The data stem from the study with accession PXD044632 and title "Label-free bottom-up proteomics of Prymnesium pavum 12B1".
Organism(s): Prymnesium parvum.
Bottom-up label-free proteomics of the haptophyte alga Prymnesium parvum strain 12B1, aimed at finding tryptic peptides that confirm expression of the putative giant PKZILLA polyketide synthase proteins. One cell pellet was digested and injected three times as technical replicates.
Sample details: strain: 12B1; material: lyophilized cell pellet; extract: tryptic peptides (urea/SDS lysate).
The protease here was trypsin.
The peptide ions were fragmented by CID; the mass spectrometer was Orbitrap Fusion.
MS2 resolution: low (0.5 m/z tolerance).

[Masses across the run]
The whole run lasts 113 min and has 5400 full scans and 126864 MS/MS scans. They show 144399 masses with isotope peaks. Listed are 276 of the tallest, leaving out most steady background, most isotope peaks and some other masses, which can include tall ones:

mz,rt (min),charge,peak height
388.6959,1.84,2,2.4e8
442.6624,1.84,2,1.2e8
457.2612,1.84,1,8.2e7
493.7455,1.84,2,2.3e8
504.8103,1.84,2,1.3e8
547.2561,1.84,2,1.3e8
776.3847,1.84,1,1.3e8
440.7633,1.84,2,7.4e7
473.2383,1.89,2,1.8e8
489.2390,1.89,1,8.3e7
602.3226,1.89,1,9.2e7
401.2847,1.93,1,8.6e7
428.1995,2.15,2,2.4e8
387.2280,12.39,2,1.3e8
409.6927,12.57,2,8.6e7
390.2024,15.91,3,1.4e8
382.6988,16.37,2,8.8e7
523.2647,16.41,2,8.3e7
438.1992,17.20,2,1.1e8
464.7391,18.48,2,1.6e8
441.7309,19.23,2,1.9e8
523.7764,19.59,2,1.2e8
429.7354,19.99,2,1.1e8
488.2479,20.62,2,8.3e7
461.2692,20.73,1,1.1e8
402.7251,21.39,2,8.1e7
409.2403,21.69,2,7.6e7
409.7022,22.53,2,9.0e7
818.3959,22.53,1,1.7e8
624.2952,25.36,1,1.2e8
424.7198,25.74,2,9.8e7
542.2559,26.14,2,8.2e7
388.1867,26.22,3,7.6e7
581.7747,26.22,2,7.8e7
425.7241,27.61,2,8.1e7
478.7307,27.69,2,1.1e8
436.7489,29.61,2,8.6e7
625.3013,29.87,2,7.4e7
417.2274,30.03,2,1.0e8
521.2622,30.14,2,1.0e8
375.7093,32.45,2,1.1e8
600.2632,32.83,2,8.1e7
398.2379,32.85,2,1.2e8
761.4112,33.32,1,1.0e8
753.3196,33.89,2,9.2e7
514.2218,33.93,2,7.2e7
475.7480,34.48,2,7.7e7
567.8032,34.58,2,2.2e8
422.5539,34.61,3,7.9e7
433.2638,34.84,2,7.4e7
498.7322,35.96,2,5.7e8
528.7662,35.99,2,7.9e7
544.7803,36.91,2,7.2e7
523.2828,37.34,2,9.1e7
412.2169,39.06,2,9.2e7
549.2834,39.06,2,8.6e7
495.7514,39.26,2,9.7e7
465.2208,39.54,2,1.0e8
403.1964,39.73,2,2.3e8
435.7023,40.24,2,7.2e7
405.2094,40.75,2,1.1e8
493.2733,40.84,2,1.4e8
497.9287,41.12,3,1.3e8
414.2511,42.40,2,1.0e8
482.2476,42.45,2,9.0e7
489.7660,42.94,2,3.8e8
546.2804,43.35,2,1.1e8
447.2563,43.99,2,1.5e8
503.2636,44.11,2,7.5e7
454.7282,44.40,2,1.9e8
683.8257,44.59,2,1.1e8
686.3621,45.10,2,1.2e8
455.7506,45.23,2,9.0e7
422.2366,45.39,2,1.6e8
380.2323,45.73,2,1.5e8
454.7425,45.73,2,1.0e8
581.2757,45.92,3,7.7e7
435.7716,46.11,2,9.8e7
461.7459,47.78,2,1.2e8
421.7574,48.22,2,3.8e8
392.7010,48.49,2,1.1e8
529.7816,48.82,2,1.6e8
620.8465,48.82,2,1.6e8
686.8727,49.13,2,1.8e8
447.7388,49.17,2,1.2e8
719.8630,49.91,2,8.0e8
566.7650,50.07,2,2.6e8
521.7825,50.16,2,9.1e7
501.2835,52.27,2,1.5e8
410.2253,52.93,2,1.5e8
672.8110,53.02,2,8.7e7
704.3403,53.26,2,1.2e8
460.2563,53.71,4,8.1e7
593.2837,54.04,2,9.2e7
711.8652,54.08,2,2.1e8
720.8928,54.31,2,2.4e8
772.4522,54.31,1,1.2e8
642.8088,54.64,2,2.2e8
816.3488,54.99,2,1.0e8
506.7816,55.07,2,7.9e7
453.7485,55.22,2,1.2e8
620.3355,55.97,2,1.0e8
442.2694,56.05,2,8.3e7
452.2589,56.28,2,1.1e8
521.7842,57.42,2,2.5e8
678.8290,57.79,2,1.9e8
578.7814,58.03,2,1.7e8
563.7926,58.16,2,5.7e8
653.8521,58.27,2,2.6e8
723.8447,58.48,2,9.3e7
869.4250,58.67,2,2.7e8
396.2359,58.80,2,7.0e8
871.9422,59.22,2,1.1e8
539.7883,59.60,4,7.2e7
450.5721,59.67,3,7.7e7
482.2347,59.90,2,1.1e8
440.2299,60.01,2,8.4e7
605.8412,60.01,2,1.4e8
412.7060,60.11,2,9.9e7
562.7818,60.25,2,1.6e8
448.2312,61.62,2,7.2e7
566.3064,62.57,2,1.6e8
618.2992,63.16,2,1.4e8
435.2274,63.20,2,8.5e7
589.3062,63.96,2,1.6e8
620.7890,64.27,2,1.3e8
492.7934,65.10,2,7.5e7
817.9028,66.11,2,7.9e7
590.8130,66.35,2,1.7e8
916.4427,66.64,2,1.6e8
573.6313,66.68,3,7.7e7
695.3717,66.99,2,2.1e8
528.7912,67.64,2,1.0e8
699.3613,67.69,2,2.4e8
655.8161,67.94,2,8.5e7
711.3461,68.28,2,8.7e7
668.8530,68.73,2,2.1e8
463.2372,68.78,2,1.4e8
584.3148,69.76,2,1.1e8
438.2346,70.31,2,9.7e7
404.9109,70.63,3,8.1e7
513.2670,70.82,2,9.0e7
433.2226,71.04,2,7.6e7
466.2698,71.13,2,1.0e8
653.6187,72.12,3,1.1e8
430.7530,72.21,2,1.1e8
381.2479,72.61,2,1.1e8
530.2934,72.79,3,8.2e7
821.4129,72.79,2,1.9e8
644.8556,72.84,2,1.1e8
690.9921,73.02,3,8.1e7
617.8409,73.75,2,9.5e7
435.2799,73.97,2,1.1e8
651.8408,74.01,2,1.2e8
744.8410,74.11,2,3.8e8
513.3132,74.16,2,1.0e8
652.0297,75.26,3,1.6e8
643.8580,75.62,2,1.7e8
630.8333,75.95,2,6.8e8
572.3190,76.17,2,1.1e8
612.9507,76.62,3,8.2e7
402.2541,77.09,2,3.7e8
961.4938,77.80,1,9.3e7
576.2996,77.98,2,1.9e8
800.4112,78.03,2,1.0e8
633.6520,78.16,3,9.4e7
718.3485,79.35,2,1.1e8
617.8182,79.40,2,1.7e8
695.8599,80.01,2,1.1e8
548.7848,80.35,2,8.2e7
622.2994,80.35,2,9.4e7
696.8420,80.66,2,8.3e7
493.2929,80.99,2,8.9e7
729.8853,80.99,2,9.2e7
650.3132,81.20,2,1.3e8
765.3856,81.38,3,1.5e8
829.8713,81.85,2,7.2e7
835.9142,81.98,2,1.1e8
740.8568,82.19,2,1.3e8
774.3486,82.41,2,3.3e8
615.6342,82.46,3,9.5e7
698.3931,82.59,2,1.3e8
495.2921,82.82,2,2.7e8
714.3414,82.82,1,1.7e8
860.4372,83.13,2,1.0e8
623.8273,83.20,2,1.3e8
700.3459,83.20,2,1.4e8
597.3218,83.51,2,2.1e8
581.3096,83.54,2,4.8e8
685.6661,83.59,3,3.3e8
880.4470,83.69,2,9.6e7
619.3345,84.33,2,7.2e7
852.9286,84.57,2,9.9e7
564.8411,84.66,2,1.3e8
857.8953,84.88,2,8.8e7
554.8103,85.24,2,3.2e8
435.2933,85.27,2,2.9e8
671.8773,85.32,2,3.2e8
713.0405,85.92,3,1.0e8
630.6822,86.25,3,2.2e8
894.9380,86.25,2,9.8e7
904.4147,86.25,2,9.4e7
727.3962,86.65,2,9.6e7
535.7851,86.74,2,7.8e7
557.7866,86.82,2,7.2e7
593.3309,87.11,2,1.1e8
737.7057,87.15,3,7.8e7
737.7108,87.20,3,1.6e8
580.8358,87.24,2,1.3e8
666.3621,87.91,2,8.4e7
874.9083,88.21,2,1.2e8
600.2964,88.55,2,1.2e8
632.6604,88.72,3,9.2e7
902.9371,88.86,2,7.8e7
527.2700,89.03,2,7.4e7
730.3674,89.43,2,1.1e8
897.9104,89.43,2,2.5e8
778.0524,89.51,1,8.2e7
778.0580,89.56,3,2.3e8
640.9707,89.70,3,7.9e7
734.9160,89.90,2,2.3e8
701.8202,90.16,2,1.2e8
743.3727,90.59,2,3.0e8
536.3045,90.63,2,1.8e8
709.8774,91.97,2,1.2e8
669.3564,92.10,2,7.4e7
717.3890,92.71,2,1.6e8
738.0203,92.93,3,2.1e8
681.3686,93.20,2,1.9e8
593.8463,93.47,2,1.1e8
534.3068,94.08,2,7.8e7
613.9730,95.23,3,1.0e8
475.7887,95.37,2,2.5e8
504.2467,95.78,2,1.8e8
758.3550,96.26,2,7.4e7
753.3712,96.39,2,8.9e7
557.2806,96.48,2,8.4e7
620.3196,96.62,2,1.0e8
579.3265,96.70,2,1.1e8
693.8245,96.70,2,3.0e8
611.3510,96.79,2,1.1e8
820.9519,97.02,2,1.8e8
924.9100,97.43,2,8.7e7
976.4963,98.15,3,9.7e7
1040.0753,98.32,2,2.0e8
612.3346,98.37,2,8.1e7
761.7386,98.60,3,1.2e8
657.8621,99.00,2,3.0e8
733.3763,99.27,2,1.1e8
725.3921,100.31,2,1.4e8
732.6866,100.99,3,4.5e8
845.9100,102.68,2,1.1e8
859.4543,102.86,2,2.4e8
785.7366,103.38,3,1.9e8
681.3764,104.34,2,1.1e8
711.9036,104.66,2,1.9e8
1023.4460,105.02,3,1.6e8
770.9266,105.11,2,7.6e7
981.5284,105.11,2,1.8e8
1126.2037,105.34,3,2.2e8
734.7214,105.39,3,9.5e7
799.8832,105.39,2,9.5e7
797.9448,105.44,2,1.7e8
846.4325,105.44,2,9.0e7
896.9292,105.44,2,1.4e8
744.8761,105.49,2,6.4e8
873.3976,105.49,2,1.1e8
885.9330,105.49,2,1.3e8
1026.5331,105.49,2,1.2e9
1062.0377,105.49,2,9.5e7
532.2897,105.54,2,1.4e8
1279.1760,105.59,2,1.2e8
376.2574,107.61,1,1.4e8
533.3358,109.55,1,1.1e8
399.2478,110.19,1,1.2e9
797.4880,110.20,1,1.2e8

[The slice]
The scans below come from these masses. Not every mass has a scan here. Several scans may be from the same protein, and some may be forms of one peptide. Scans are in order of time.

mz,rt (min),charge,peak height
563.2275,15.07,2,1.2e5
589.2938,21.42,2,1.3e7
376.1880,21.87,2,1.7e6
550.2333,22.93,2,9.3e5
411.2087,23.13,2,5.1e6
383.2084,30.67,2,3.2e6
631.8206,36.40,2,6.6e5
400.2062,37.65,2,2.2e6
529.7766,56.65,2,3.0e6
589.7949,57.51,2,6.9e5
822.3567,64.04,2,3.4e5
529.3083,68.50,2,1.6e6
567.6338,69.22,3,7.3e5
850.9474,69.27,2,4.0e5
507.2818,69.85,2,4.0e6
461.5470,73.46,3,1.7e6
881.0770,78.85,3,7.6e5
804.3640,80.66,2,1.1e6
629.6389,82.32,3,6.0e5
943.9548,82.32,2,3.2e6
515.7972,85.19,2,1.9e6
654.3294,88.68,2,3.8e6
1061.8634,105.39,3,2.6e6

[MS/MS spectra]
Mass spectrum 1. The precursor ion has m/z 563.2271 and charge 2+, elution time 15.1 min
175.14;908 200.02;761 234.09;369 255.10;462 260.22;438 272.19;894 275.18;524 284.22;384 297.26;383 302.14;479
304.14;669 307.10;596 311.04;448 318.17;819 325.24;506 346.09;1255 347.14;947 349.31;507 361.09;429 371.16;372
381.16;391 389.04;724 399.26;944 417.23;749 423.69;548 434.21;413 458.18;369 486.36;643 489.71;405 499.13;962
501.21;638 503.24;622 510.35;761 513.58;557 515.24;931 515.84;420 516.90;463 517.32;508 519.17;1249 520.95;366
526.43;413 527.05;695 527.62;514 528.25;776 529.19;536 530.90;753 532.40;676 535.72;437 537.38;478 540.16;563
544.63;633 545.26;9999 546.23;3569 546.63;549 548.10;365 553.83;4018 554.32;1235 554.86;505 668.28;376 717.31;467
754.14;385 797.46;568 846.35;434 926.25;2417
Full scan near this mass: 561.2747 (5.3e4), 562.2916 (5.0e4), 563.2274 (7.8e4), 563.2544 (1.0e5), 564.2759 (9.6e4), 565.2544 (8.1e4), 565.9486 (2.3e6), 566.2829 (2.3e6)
Peak identities:
307.10,y2
668.28,y5
797.46,y6
399.26,y6++
926.25,y7
200.02,b2
458.18,b4
311.04,b3-H2O
519.17,y4-H2O or y8-H2O++
553.83,parent-H2O++
Candidate: AQEEMTEC[Carbamidomethyl]K, 0.99
Source protein: B30.2/SPRY domain-containing protein (AB1Y20_016685, A0AB34ICE9)

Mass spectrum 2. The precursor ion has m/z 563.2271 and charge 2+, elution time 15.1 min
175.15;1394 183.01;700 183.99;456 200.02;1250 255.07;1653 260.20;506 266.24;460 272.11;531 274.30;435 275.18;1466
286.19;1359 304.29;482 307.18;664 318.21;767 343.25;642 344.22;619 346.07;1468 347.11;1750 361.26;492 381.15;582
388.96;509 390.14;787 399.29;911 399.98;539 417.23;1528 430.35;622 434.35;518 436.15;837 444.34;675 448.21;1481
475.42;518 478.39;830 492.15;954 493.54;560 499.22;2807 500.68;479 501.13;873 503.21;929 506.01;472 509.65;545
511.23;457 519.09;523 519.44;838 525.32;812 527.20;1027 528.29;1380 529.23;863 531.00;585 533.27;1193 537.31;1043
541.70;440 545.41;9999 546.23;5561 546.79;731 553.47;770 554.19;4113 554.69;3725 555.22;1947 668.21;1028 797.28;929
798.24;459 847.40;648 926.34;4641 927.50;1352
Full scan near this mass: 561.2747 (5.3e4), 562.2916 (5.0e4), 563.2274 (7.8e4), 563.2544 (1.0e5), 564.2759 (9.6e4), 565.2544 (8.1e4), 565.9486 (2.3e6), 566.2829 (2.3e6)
Same precursor as scan 1 and at about the same time. The peaks in common include scan 1's b2, y2, y5, y6, y6++ and y7.
Peak identities:
307.18,y2
436.15,y3
537.31,y4
668.21,y5
797.28,y6
399.29,y6++
926.34,y7
200.02,b2
183.01,b2-NH3
554.19,parent-H2O++
798.24,y6 13C
927.50,y7 13C
Candidate: AQEEMTEC[Carbamidomethyl]K, 0.99
Source protein: B30.2/SPRY domain-containing protein (AB1Y20_016685, A0AB34ICE9)

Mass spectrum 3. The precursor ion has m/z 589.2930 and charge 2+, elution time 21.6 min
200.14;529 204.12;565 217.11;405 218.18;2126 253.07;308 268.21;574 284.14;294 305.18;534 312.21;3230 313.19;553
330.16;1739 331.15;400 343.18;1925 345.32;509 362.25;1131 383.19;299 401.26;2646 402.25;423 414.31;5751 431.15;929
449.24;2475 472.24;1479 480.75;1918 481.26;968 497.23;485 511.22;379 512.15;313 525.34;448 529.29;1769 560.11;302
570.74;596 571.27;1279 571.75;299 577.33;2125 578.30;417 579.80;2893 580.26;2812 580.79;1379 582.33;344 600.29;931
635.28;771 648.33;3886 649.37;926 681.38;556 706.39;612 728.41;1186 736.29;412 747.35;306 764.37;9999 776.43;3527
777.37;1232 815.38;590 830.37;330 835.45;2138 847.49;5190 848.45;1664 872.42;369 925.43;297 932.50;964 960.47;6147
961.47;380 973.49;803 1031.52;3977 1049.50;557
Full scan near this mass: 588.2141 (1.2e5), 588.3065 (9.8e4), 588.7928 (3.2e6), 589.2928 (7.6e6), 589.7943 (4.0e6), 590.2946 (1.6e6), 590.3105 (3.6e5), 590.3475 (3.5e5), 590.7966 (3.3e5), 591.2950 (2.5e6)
Peak identities:
218.18,y2
414.31,y4
706.39,y6
835.45,y7
343.18,b3
472.24,b4
635.28,b5
764.37,b6
960.47,b8
480.75,b8++
1031.52,b9
525.34,y5-H2O
747.35,b6-NH3
932.50,y8-H2O or a8
580.26,parent-H2O++
961.47,b8 13C
Candidate: RADEYEPVAK, 0.99
Source protein: SnoaL-like domain-containing protein (AB1Y20_021367, A0AB34JKE6)

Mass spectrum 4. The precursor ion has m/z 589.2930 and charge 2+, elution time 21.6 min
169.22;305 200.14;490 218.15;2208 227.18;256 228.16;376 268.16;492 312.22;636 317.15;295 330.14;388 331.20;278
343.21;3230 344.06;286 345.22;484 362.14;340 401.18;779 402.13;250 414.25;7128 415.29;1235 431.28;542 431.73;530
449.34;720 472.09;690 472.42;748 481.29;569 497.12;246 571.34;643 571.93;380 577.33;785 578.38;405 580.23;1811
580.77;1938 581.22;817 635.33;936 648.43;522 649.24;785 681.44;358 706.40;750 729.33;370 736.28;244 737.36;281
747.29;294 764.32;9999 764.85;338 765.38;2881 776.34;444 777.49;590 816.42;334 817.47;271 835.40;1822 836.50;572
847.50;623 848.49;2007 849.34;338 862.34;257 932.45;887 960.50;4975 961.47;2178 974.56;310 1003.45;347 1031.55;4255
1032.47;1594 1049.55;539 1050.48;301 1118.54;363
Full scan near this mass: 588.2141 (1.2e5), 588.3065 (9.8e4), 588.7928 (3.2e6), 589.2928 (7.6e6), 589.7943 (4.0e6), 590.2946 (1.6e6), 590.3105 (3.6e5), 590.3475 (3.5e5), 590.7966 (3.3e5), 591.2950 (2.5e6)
The same precursor as scan 3 and at about the same time. Shared peaks include that scan's b5, b6, b8, b9, y2, y4, y6 and y7.
Peak identities:
218.15,y2
317.15,y3
414.25,y4
706.40,y6
835.40,y7
228.16,b2
343.21,b3
635.33,b5
764.32,b6
960.50,b8
1031.55,b9
747.29,b6-NH3
932.45,y8-H2O or a8
580.23,parent-H2O++
415.29,y4 13C
836.50,y7 13C
961.47,b8 13C
1032.47,b9 13C
Candidate: RADEYEPVAK, 0.99
Source protein: SnoaL-like domain-containing protein (AB1Y20_021367, A0AB34JKE6)

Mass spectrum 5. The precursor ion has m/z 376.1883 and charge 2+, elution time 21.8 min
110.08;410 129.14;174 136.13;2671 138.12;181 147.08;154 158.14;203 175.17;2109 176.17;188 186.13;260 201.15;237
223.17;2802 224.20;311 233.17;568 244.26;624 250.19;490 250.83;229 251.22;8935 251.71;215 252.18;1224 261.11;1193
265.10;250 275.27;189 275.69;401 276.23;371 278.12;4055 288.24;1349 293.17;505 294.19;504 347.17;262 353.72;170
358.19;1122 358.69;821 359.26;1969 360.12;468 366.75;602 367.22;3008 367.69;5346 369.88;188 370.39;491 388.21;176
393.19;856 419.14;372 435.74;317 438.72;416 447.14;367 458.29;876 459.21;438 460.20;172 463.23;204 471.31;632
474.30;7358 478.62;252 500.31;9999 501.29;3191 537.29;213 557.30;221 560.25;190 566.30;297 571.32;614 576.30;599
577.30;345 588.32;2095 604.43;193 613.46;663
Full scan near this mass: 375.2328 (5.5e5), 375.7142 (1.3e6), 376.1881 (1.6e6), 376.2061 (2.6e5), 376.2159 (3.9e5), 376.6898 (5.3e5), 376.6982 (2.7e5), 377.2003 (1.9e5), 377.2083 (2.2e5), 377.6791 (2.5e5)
Peak identities: none made
Candidate: no reliable match

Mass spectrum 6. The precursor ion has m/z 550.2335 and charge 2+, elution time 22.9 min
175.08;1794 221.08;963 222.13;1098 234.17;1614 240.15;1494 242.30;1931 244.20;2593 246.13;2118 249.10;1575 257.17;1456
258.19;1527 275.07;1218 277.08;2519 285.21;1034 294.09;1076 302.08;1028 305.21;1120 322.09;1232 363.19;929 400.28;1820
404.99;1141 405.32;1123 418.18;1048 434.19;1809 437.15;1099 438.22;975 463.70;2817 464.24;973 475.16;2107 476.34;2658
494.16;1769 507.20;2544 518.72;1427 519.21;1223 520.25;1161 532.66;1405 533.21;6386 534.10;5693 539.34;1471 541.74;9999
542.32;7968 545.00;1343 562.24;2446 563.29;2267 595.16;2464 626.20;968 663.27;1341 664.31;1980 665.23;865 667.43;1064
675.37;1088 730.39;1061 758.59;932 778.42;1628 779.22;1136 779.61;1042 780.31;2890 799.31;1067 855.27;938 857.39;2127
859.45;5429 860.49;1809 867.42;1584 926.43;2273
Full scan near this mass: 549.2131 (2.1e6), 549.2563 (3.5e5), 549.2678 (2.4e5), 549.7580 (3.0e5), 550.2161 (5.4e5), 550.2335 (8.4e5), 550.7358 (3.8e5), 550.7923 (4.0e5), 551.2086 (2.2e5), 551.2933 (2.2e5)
Peak identities:
246.13,y2
418.18,y4
475.16,y5
562.24,y6
663.27,y7
778.42,y8
322.09,b3
437.15,b4
294.09,a3
175.08,b2 or y1
Candidate: SSFDTSGGDAR, 0.99
Source protein: MHD domain-containing protein (AB1Y20_016692, A0AB34IBF9)

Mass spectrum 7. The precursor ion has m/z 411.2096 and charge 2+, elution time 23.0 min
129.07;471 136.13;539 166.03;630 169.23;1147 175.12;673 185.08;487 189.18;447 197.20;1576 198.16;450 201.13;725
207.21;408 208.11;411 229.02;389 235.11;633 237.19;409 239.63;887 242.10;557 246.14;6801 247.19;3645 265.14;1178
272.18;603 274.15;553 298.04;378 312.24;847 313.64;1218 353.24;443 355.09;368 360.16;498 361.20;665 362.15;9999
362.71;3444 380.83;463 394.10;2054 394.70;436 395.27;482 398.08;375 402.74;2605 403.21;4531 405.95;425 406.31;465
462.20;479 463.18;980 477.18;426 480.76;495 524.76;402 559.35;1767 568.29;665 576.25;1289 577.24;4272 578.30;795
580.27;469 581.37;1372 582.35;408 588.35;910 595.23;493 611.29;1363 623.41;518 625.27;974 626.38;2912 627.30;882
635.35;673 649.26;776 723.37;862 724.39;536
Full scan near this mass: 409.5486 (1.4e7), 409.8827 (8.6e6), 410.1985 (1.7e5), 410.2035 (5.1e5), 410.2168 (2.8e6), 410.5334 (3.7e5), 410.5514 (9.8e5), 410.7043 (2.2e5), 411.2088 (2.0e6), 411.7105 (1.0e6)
Peak identities:
175.12,y1
246.14,y2
361.20,y3
462.20,y4
625.27,y5
362.15,y6++
197.20,b2
360.16,b3
576.25,b5
169.23,a2
136.13,imm Y
Candidate: VPYTDAR, 0.99
Source protein: SnoaL-like domain-containing protein (AB1Y20_021367, A0AB34JKE6)

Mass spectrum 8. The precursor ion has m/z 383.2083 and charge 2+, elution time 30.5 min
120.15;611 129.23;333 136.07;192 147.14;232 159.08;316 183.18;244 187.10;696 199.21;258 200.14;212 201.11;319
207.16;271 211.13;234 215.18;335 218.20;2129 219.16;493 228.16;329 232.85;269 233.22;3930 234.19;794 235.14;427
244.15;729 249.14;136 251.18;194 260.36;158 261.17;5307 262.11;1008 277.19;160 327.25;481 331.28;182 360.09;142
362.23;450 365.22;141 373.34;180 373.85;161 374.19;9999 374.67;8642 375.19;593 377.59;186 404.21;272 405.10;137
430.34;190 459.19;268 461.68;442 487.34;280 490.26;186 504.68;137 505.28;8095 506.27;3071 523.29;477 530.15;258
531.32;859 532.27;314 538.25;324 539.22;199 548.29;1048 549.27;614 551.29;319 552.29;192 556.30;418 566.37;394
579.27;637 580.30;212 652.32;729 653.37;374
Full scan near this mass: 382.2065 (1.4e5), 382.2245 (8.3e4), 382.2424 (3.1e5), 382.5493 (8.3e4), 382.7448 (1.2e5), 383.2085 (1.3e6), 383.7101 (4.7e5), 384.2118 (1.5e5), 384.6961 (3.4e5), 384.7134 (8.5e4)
Peak identities:
147.14,y1
218.20,y2
404.21,y4
505.28,y5
652.32,y6
261.17,b2
362.23,b3
548.29,b5
201.11,y2-NH3
487.34,y5-H2O
233.22,a2
374.19,parent-H2O++
120.15,imm F
506.27,y5 13C
653.37,y6 13C
Candidate: LFTADAK, 0.95
Source protein: SnoaL-like domain-containing protein (AB1Y20_021367, A0AB34JKE6)

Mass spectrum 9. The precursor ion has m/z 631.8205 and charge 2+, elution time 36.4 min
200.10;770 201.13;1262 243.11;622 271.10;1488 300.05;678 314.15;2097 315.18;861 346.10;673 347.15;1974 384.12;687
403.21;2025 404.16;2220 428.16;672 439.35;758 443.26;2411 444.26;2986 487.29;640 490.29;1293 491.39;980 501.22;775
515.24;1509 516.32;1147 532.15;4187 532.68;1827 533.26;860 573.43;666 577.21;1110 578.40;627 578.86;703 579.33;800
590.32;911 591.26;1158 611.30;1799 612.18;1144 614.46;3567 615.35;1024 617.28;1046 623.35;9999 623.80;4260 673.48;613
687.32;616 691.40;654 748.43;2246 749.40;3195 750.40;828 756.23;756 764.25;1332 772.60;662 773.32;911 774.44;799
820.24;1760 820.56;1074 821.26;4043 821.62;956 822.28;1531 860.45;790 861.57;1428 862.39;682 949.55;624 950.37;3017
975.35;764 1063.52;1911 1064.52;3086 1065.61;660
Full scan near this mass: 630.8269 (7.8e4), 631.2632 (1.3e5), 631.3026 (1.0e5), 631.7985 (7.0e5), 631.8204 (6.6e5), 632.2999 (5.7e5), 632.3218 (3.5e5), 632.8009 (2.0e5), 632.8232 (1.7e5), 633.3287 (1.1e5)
Peak identities:
533.26,y5
590.32,y6
691.40,y7
346.10,y7++
748.43,y8
861.57,y9
1063.52,y11
532.15,y11++
200.10,b2
271.10,b3
515.24,b5
384.12,b4-H2O
243.11,a3
487.29,a5
623.80,parent-NH3++
862.39,y9 13C
Candidate: AQAMLGTGPTTSK, 0.99
Source protein: EML-like second beta-propeller domain-containing protein (AB1Y20_022749, A0AB34JKH3)

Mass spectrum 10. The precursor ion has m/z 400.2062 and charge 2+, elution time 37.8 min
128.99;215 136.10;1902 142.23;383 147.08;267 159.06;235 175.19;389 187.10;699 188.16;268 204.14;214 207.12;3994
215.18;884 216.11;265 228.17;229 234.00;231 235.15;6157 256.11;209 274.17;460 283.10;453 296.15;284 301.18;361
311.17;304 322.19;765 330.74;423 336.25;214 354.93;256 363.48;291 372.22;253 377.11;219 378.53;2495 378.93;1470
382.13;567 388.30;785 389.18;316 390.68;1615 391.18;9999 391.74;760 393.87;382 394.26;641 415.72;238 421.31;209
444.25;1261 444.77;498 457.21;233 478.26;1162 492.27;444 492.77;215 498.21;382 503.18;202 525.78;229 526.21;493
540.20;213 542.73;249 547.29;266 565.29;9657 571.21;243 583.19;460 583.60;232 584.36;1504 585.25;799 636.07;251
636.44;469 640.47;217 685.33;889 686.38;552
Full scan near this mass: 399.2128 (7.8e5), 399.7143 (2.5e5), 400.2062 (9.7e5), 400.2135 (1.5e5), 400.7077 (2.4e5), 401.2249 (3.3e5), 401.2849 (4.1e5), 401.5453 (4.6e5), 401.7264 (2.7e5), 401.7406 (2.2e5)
Peak identities:
175.19,y1
274.17,y2
421.31,y3
478.26,y4
565.29,y5
235.15,b2
322.19,b3
526.21,b5
547.29,y5-H2O
207.12,a2
391.18,parent-H2O++
Candidate: YASGFVR, 0.99
Source protein: SnoaL-like domain-containing protein (AB1Y20_021367, A0AB34JKE6)

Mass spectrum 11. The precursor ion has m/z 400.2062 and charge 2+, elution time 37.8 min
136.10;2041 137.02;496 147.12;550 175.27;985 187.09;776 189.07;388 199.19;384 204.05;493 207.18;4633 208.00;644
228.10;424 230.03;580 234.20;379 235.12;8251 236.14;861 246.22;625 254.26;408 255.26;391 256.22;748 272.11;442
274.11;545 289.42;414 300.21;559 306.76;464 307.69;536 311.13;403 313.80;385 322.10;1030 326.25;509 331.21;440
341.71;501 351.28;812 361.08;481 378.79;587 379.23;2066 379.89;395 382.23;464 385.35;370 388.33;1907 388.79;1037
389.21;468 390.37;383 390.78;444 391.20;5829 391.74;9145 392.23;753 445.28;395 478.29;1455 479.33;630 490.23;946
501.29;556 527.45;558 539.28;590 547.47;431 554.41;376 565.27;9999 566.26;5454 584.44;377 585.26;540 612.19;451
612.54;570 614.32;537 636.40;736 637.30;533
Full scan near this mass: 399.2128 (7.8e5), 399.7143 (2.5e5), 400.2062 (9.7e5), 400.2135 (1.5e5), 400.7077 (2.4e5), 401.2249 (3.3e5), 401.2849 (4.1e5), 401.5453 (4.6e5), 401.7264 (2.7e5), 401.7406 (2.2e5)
The same precursor as scan 10 and at about the same time. The peaks in common include that scan's b2, b3, y1, y4 and y5.
Peak identities:
175.27,y1
478.29,y4
565.27,y5
636.40,y6
235.12,b2
322.10,b3
379.23,b4
256.22,y2-H2O
207.18,a2
391.20,parent-H2O++
479.33,y4 13C
Candidate: YASGFVR, 0.99
Source protein: SnoaL-like domain-containing protein (AB1Y20_021367, A0AB34JKE6)

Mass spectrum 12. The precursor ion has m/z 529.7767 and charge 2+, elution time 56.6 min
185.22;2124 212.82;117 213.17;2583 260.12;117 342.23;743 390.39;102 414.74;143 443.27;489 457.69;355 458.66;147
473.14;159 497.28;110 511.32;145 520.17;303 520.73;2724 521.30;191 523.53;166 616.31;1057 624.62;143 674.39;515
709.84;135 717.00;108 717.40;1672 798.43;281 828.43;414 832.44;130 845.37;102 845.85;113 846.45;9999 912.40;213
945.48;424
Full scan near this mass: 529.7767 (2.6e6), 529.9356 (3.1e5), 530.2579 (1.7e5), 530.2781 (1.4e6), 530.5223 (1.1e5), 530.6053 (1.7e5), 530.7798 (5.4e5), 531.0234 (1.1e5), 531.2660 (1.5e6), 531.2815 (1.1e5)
Peak identities:
616.31,y5
717.40,y6
846.45,y7
945.48,y8
213.17,b2
342.23,b3
443.27,b4
912.40,b8
828.43,y7-H2O
185.22,a2
520.73,parent-H2O++
Candidate: IVETPEGWK, 0.99
Source protein: SnoaL-like domain-containing protein (AB1Y20_021367, A0AB34JKE6)

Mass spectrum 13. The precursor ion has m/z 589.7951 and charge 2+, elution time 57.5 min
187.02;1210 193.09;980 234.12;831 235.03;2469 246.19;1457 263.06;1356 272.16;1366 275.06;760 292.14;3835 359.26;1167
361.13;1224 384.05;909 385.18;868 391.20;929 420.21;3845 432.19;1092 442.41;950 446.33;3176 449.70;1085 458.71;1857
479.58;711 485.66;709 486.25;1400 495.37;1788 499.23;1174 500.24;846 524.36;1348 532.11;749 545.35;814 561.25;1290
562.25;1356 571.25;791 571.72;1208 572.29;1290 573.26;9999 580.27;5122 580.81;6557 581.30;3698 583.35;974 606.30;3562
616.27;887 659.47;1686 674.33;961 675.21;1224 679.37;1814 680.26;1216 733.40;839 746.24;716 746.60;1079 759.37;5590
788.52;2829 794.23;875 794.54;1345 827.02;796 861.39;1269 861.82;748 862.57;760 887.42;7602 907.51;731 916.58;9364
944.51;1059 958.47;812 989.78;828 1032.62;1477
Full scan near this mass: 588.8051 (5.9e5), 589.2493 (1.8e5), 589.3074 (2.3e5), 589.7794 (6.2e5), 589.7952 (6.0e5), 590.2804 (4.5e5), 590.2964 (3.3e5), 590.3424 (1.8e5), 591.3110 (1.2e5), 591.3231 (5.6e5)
Peak identities:
246.19,y2
359.26,y3
446.33,y4
545.35,y5
659.47,y6
788.52,y7
916.58,y8
524.36,y9++
263.06,b2
391.20,b3
733.40,b6
1032.62,b9
616.27,b5-H2O
580.81,parent-H2O++
Candidate: MMQENVSLVK, 0.99
Source protein: EML-like second beta-propeller domain-containing protein (AB1Y20_022749, A0AB34JKH3)

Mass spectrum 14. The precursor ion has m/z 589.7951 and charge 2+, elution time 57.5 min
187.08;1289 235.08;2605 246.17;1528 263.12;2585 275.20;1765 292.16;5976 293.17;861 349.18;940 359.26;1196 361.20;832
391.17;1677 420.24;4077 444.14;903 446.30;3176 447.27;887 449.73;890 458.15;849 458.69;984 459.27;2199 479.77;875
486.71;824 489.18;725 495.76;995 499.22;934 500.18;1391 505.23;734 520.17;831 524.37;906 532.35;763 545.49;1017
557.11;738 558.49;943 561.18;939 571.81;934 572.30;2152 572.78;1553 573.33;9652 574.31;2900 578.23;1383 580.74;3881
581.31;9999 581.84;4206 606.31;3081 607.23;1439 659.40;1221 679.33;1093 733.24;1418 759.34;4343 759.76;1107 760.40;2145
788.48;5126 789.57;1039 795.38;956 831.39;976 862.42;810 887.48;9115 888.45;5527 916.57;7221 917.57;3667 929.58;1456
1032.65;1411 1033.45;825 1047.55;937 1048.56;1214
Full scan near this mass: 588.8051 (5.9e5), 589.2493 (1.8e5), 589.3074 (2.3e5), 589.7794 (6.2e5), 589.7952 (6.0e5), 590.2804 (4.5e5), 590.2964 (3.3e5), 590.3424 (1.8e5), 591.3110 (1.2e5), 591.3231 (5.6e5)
The same precursor as scan 13 and at about the same time. The peaks in common include scan 13's y2, y3, y4, y5, y6, y7, y8 and y9++.
Peak identities:
246.17,y2
359.26,y3
446.30,y4
545.49,y5
659.40,y6
788.48,y7
916.57,y8
1047.55,y9
524.37,y9++
263.12,b2
391.17,b3
520.17,b4
733.24,b6
1032.65,b9
235.08,a2
580.74,parent-H2O++
447.27,y4 13C
789.57,y7 13C
917.57,y8 13C
Candidate: MMQENVSLVK, 0.99
Source protein: EML-like second beta-propeller domain-containing protein (AB1Y20_022749, A0AB34JKH3)

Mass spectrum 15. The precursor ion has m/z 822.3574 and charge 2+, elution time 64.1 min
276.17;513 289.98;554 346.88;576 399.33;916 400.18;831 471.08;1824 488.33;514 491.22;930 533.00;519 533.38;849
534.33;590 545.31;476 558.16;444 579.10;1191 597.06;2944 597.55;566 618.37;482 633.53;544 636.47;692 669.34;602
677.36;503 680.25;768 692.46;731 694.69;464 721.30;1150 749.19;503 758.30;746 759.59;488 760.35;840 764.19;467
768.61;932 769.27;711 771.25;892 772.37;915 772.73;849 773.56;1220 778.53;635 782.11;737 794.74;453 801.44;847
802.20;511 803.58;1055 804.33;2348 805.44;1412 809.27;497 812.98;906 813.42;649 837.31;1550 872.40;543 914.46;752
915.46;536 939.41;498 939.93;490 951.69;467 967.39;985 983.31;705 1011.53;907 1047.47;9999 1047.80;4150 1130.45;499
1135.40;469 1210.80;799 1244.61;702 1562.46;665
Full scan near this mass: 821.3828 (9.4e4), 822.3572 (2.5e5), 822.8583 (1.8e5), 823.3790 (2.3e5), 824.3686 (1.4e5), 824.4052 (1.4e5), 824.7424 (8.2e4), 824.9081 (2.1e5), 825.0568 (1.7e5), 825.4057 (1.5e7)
Peak identities:
491.22,y5
677.36,y7
837.31,y8
1047.47,y10
346.88,b3
597.06,b5
967.39,b8
579.10,b5-H2O
1135.40,b10-H2O
939.41,a8
813.42,parent-H2O++
Candidate: GC[Carbamidomethyl]ESYPLC[Carbamidomethyl]SVSAASR, 0.99
Source protein: Methyltransferase type 11 domain-containing protein (AB1Y20_014685, A0AB34IC61)

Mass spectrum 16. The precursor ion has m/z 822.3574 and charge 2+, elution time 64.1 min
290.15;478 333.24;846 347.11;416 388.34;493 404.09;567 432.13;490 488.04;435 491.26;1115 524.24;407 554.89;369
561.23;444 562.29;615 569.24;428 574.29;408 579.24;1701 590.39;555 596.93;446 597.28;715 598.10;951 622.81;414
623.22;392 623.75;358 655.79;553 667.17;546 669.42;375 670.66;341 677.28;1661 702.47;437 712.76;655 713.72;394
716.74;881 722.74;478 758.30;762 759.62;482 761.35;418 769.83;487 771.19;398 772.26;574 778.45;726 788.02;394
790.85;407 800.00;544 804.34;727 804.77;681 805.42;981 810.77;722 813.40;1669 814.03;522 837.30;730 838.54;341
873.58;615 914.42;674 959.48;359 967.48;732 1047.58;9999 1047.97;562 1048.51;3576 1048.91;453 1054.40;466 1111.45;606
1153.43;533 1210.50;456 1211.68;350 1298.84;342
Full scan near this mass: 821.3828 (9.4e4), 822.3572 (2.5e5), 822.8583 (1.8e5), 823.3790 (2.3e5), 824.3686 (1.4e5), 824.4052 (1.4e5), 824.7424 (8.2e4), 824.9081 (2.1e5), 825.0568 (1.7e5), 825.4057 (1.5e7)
Same precursor as scan 15 and at about the same time. Recurring here: that scan's b3, b5, b8, y5, y7, y8 and y10.
Peak identities:
333.24,y3
491.26,y5
590.39,y6
677.28,y7
837.30,y8
1047.58,y10
1210.50,y11
347.11,b3
597.28,b5
967.48,b8
1054.40,b9
1153.43,b10
579.24,b5-H2O
569.24,a5
813.40,parent-H2O++
1211.68,y11 13C
Candidate: GC[Carbamidomethyl]ESYPLC[Carbamidomethyl]SVSAASR, 0.99
Source protein: Methyltransferase type 11 domain-containing protein (AB1Y20_014685, A0AB34IC61)

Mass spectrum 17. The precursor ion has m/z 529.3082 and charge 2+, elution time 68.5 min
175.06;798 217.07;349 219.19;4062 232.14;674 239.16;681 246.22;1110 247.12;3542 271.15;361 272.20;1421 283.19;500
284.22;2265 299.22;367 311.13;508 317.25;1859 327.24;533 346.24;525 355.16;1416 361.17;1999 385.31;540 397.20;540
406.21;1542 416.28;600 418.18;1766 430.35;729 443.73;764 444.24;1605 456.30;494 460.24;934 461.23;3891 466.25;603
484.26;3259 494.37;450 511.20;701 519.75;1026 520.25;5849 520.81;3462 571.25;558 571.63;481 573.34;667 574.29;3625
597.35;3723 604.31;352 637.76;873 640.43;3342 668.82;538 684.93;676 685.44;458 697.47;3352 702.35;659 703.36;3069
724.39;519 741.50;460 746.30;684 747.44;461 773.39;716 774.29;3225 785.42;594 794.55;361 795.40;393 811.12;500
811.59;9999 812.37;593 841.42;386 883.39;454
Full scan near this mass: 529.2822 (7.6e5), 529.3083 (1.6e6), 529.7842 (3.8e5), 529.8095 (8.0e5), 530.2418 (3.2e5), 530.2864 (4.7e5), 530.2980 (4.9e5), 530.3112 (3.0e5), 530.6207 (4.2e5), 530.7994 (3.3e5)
Peak identities:
175.06,y1
246.22,y2
317.25,y3
430.35,y4
272.20,y5++
640.43,y6
697.47,y7
811.59,y8
406.21,y8++
247.12,b2
361.17,b3
418.18,b4
741.50,b7
299.22,y3-H2O
724.39,b7-NH3
795.40,b8-NH3
219.19,a2
520.25,parent-H2O++
Candidate: FVNGPLLAAR, 0.99
Source protein: Uncharacterized protein (AB1Y20_013730, A0AB34IHF6)

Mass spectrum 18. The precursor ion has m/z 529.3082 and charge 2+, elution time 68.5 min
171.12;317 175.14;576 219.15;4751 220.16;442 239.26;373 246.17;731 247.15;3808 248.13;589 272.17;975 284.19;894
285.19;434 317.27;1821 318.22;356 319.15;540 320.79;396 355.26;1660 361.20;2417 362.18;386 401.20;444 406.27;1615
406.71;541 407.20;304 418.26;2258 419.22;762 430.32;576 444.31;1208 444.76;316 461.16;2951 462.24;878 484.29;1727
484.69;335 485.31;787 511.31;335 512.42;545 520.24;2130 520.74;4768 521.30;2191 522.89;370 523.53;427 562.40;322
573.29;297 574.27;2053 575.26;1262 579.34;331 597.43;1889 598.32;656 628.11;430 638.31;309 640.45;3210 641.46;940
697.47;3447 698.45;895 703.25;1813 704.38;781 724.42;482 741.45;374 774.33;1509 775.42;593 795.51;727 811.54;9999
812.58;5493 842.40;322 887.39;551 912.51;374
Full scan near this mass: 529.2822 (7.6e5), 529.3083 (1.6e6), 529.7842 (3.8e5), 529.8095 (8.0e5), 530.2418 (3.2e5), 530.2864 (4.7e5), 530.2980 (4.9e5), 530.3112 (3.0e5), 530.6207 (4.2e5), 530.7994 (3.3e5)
Same precursor as scan 17 and at about the same time. The peaks in common include that scan's y2, y3, y4, y5++, y6, y7, y8 and y8++.
Peak identities:
175.14,y1
246.17,y2
317.27,y3
430.32,y4
272.17,y5++
640.45,y6
320.79,y6++
697.47,y7
811.54,y8
406.27,y8++
247.15,b2
361.20,b3
418.26,b4
741.45,b7
401.20,b4-NH3
724.42,b7-NH3
795.51,b8-NH3
219.15,a2
520.74,parent-H2O++
362.18,b3 13C
419.22,b4 13C
641.46,y6 13C
698.45,y7 13C
Candidate: FVNGPLLAAR, 0.99
Source protein: Uncharacterized protein (AB1Y20_013730, A0AB34IHF6)

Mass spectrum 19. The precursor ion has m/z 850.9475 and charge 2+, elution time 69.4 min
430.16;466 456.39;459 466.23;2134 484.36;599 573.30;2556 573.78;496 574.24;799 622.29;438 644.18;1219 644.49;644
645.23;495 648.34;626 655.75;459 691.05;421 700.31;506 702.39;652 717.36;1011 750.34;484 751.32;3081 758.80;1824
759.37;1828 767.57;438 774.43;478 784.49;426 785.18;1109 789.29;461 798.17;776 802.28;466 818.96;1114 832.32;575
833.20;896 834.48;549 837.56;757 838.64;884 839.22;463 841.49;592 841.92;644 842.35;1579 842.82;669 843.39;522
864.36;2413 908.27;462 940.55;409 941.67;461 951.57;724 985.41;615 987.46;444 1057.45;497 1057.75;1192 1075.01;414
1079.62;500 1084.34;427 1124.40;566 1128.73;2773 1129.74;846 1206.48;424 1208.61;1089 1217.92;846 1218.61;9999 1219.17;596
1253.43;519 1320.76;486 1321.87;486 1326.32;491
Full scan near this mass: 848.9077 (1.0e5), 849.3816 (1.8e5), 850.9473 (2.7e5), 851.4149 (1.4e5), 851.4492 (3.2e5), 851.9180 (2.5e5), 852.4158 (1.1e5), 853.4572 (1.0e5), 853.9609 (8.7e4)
Peak identities:
573.30,y5
644.18,y6
864.36,y8
951.57,y9
1079.62,y10
1320.76,y12
759.37,y14++
837.56,b8
1057.75,b10
1128.73,b11
1208.61,b12-NH3
466.23,a5
842.35,parent-H2O++
1129.74,b11 13C
1321.87,y12 13C
Candidate: LAPVLQQSGYAPAETR, 0.90
Source protein: Tr-type G domain-containing protein (AB1Y20_013832, A0AB34IGM1)

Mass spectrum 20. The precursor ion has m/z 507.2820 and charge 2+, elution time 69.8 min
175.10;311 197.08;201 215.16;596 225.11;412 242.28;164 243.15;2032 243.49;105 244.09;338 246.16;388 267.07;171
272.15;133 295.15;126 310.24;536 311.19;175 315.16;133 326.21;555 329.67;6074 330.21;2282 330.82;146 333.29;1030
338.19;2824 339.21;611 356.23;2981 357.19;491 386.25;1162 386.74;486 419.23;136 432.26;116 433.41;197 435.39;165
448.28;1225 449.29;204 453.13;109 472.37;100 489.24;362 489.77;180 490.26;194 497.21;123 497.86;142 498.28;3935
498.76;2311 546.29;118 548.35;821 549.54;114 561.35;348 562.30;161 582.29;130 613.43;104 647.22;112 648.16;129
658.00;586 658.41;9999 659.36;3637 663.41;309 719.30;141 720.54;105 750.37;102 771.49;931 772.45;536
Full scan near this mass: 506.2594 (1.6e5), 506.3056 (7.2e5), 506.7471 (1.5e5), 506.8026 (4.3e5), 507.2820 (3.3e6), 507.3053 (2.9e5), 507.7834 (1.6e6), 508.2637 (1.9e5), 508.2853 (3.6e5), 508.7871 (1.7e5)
Peak identities:
175.10,y1
246.16,y2
333.29,y3
448.28,y4
561.35,y5
658.41,y6
329.67,y6++
771.49,y7
386.25,y7++
243.15,b2
356.23,b3
225.11,b2-H2O
338.19,b3-H2O
548.35,b5-H2O
663.41,b6-H2O
215.16,a2
498.28,parent-H2O++
357.19,b3 13C
449.29,y4 13C
549.54,b5-H2O 13C
562.30,y5 13C
659.36,y6 13C
772.45,y7 13C
Candidate: ELLPLDSAR, 0.99
Source protein: SnoaL-like domain-containing protein (AB1Y20_021367, A0AB34JKE6)

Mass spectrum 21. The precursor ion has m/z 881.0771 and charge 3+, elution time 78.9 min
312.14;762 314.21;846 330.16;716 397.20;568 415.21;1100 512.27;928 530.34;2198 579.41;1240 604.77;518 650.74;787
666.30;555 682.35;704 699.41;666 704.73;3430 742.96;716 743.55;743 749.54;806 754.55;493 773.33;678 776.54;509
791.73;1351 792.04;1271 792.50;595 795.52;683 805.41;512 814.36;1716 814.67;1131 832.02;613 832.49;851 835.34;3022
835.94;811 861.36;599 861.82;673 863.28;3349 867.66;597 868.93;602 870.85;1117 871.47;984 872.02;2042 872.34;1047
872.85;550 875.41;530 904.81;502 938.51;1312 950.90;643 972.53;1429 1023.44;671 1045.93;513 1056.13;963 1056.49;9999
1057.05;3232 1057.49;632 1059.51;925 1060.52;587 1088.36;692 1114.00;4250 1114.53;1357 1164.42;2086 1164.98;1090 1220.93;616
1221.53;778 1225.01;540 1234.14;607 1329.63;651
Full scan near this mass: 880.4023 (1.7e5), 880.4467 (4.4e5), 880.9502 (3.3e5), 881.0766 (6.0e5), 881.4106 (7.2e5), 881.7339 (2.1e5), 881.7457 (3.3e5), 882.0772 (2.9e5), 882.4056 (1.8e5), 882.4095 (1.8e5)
Peak identities:
682.35,y5
795.52,y6
743.55,y13++
791.73,y14++
835.34,y15++
870.85,y16++
950.90,y17++
1056.49,y19++
704.73,y19+++
1114.00,y20++
1164.42,y21++
814.67,y22+++
314.21,b3
415.21,b4
530.34,b5
972.53,b9
1059.51,b10
1234.14,b23++
397.20,b4-H2O
512.27,b5-H2O
1060.52,b10 13C
Candidate: SLLTDPNC[Carbamidomethyl]ASPANPEAAHLYQTDR, 0.99
Source protein: UBC core domain-containing protein (AB1Y20_021076, A0AB34JJD6)

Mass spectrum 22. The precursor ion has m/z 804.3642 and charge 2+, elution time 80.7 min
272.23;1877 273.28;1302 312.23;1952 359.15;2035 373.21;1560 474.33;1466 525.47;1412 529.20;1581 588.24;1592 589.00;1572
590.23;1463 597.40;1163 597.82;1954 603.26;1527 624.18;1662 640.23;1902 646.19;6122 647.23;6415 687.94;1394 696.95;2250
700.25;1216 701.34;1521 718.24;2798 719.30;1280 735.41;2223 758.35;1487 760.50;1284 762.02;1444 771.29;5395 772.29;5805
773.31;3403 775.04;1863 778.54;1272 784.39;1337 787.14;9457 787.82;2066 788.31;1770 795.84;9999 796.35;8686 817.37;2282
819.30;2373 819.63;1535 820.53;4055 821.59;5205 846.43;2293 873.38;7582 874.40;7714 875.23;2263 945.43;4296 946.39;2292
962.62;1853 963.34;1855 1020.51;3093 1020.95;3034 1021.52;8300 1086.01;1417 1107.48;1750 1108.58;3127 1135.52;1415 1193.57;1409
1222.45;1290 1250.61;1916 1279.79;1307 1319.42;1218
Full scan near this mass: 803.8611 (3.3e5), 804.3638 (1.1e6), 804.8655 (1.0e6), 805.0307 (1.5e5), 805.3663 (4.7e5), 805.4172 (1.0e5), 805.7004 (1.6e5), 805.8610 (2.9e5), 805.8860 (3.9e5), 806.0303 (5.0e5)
Peak identities:
272.23,y2
359.15,y3
474.33,y4
646.19,y6
873.38,y9
1020.51,y10
1107.48,y11
588.24,b6
735.41,b7
962.62,b10
312.23,b3-H2O
718.24,b7-NH3
796.35,parent-NH3++
719.30,b7-NH3 13C
Candidate: DTLGNSFGGLGDDSPR, 0.99
Source protein: MHD domain-containing protein (AB1Y20_016692, A0AB34IBF9)

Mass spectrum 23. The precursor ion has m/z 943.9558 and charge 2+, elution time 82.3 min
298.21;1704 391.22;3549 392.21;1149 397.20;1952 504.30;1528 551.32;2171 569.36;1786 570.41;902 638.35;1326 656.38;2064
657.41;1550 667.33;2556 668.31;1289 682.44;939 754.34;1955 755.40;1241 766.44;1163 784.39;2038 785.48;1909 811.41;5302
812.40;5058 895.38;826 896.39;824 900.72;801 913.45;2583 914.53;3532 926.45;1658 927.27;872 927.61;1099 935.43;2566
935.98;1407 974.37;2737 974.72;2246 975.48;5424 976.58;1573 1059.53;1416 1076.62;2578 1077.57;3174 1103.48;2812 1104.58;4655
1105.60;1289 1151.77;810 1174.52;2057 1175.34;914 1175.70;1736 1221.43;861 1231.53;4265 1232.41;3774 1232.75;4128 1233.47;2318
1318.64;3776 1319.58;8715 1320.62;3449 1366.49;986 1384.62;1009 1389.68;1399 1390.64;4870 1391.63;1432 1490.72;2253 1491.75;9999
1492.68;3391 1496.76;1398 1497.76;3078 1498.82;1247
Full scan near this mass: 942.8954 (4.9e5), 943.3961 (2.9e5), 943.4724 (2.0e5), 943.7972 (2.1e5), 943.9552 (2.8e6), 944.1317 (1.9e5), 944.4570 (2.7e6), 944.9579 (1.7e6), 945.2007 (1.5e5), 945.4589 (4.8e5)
Peak identities:
391.22,y3
504.30,y4
667.33,y5
754.34,y6
811.41,y7
974.37,y8
1103.48,y9
1174.52,y10
1231.53,y11
1318.64,y12
1389.68,y13
1490.72,y14
900.72,y17++
298.21,b3
397.20,b4
569.36,b6
656.38,b7
784.39,b9
913.45,b10
1076.62,b11
1496.76,b15
551.32,b6-H2O
638.35,b7-H2O
766.44,b9-H2O
895.38,b10-H2O
392.21,y3 13C
570.41,b6 13C
668.31,y5 13C
755.40,y6 13C
1175.34,y10 13C
1232.41,y11 13C
Candidate: SPLVTASGAEYGSYISER, 0.99
Source protein: SnoaL-like domain-containing protein (AB1Y20_021367, A0AB34JKE6)

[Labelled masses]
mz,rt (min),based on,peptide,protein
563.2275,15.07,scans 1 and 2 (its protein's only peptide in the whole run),AQEEMTEC[Carbamidomethyl]K,B30.2/SPRY domain-containing protein (A0AB34ICE9) (rests on one peptide)
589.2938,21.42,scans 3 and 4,RADEYEPVAK,SnoaL-like domain-containing protein (A0AB34JKE6)
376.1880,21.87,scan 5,unlabelled,-
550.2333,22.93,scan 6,SSFDTSGGDAR,MHD domain-containing protein (A0AB34IBF9)
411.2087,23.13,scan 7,VPYTDAR,SnoaL-like domain-containing protein (A0AB34JKE6)
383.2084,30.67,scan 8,LFTADAK,SnoaL-like domain-containing protein (A0AB34JKE6)
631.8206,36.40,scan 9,AQAMLGTGPTTSK,EML-like second beta-propeller domain-containing protein (A0AB34JKH3)
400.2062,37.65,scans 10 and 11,YASGFVR,SnoaL-like domain-containing protein (A0AB34JKE6)
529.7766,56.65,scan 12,IVETPEGWK,SnoaL-like domain-containing protein (A0AB34JKE6)
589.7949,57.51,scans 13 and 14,MMQENVSLVK,EML-like second beta-propeller domain-containing protein (A0AB34JKH3)
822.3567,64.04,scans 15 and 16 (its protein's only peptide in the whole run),GC[Carbamidomethyl]ESYPLC[Carbamidomethyl]SVSAASR,Methyltransferase type 11 domain-containing protein (A0AB34IC61) (rests on one peptide)
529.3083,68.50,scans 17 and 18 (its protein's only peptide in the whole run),FVNGPLLAAR,Uncharacterized protein (A0AB34IHF6) (rests on one peptide)
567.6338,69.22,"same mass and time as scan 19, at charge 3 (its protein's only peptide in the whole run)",LAPVLQQSGYAPAETR,Tr-type G domain-containing protein (A0AB34IGM1) (rests on one peptide)
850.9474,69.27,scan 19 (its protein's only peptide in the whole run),LAPVLQQSGYAPAETR,Tr-type G domain-containing protein (A0AB34IGM1) (rests on one peptide)
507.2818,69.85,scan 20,ELLPLDSAR,SnoaL-like domain-containing protein (A0AB34JKE6)
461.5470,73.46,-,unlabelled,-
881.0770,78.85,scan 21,SLLTDPNC[Carbamidomethyl]ASPANPEAAHLYQTDR,UBC core domain-containing protein (A0AB34JJD6)
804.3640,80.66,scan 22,DTLGNSFGGLGDDSPR,MHD domain-containing protein (A0AB34IBF9)
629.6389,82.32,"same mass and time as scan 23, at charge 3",SPLVTASGAEYGSYISER,SnoaL-like domain-containing protein (A0AB34JKE6)
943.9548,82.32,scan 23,SPLVTASGAEYGSYISER,SnoaL-like domain-containing protein (A0AB34JKE6)
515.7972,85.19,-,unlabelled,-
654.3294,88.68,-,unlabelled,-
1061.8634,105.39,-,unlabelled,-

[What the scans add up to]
- Scans 3, 4, 7, 8, 10, 11, 12, 20 and 23: 7 peptides of SnoaL-like domain-containing protein (AB1Y20_021367, A0AB34JKE6). These scans cover residues 60-69, 74-80, 114-120, 129-153, 192-200 and 204-212 of its 232 residues.
- Scans 6 and 22: 2 peptides of MHD domain-containing protein (AB1Y20_016692, A0AB34IBF9). These scans cover residues 568-578 and 600-615 of its 1136 residues.
- Scans 9, 13 and 14: 2 peptides of EML-like second beta-propeller domain-containing protein (AB1Y20_022749, A0AB34JKH3). These scans cover residues 1083-1092 and 1110-1122 of its 1183 residues.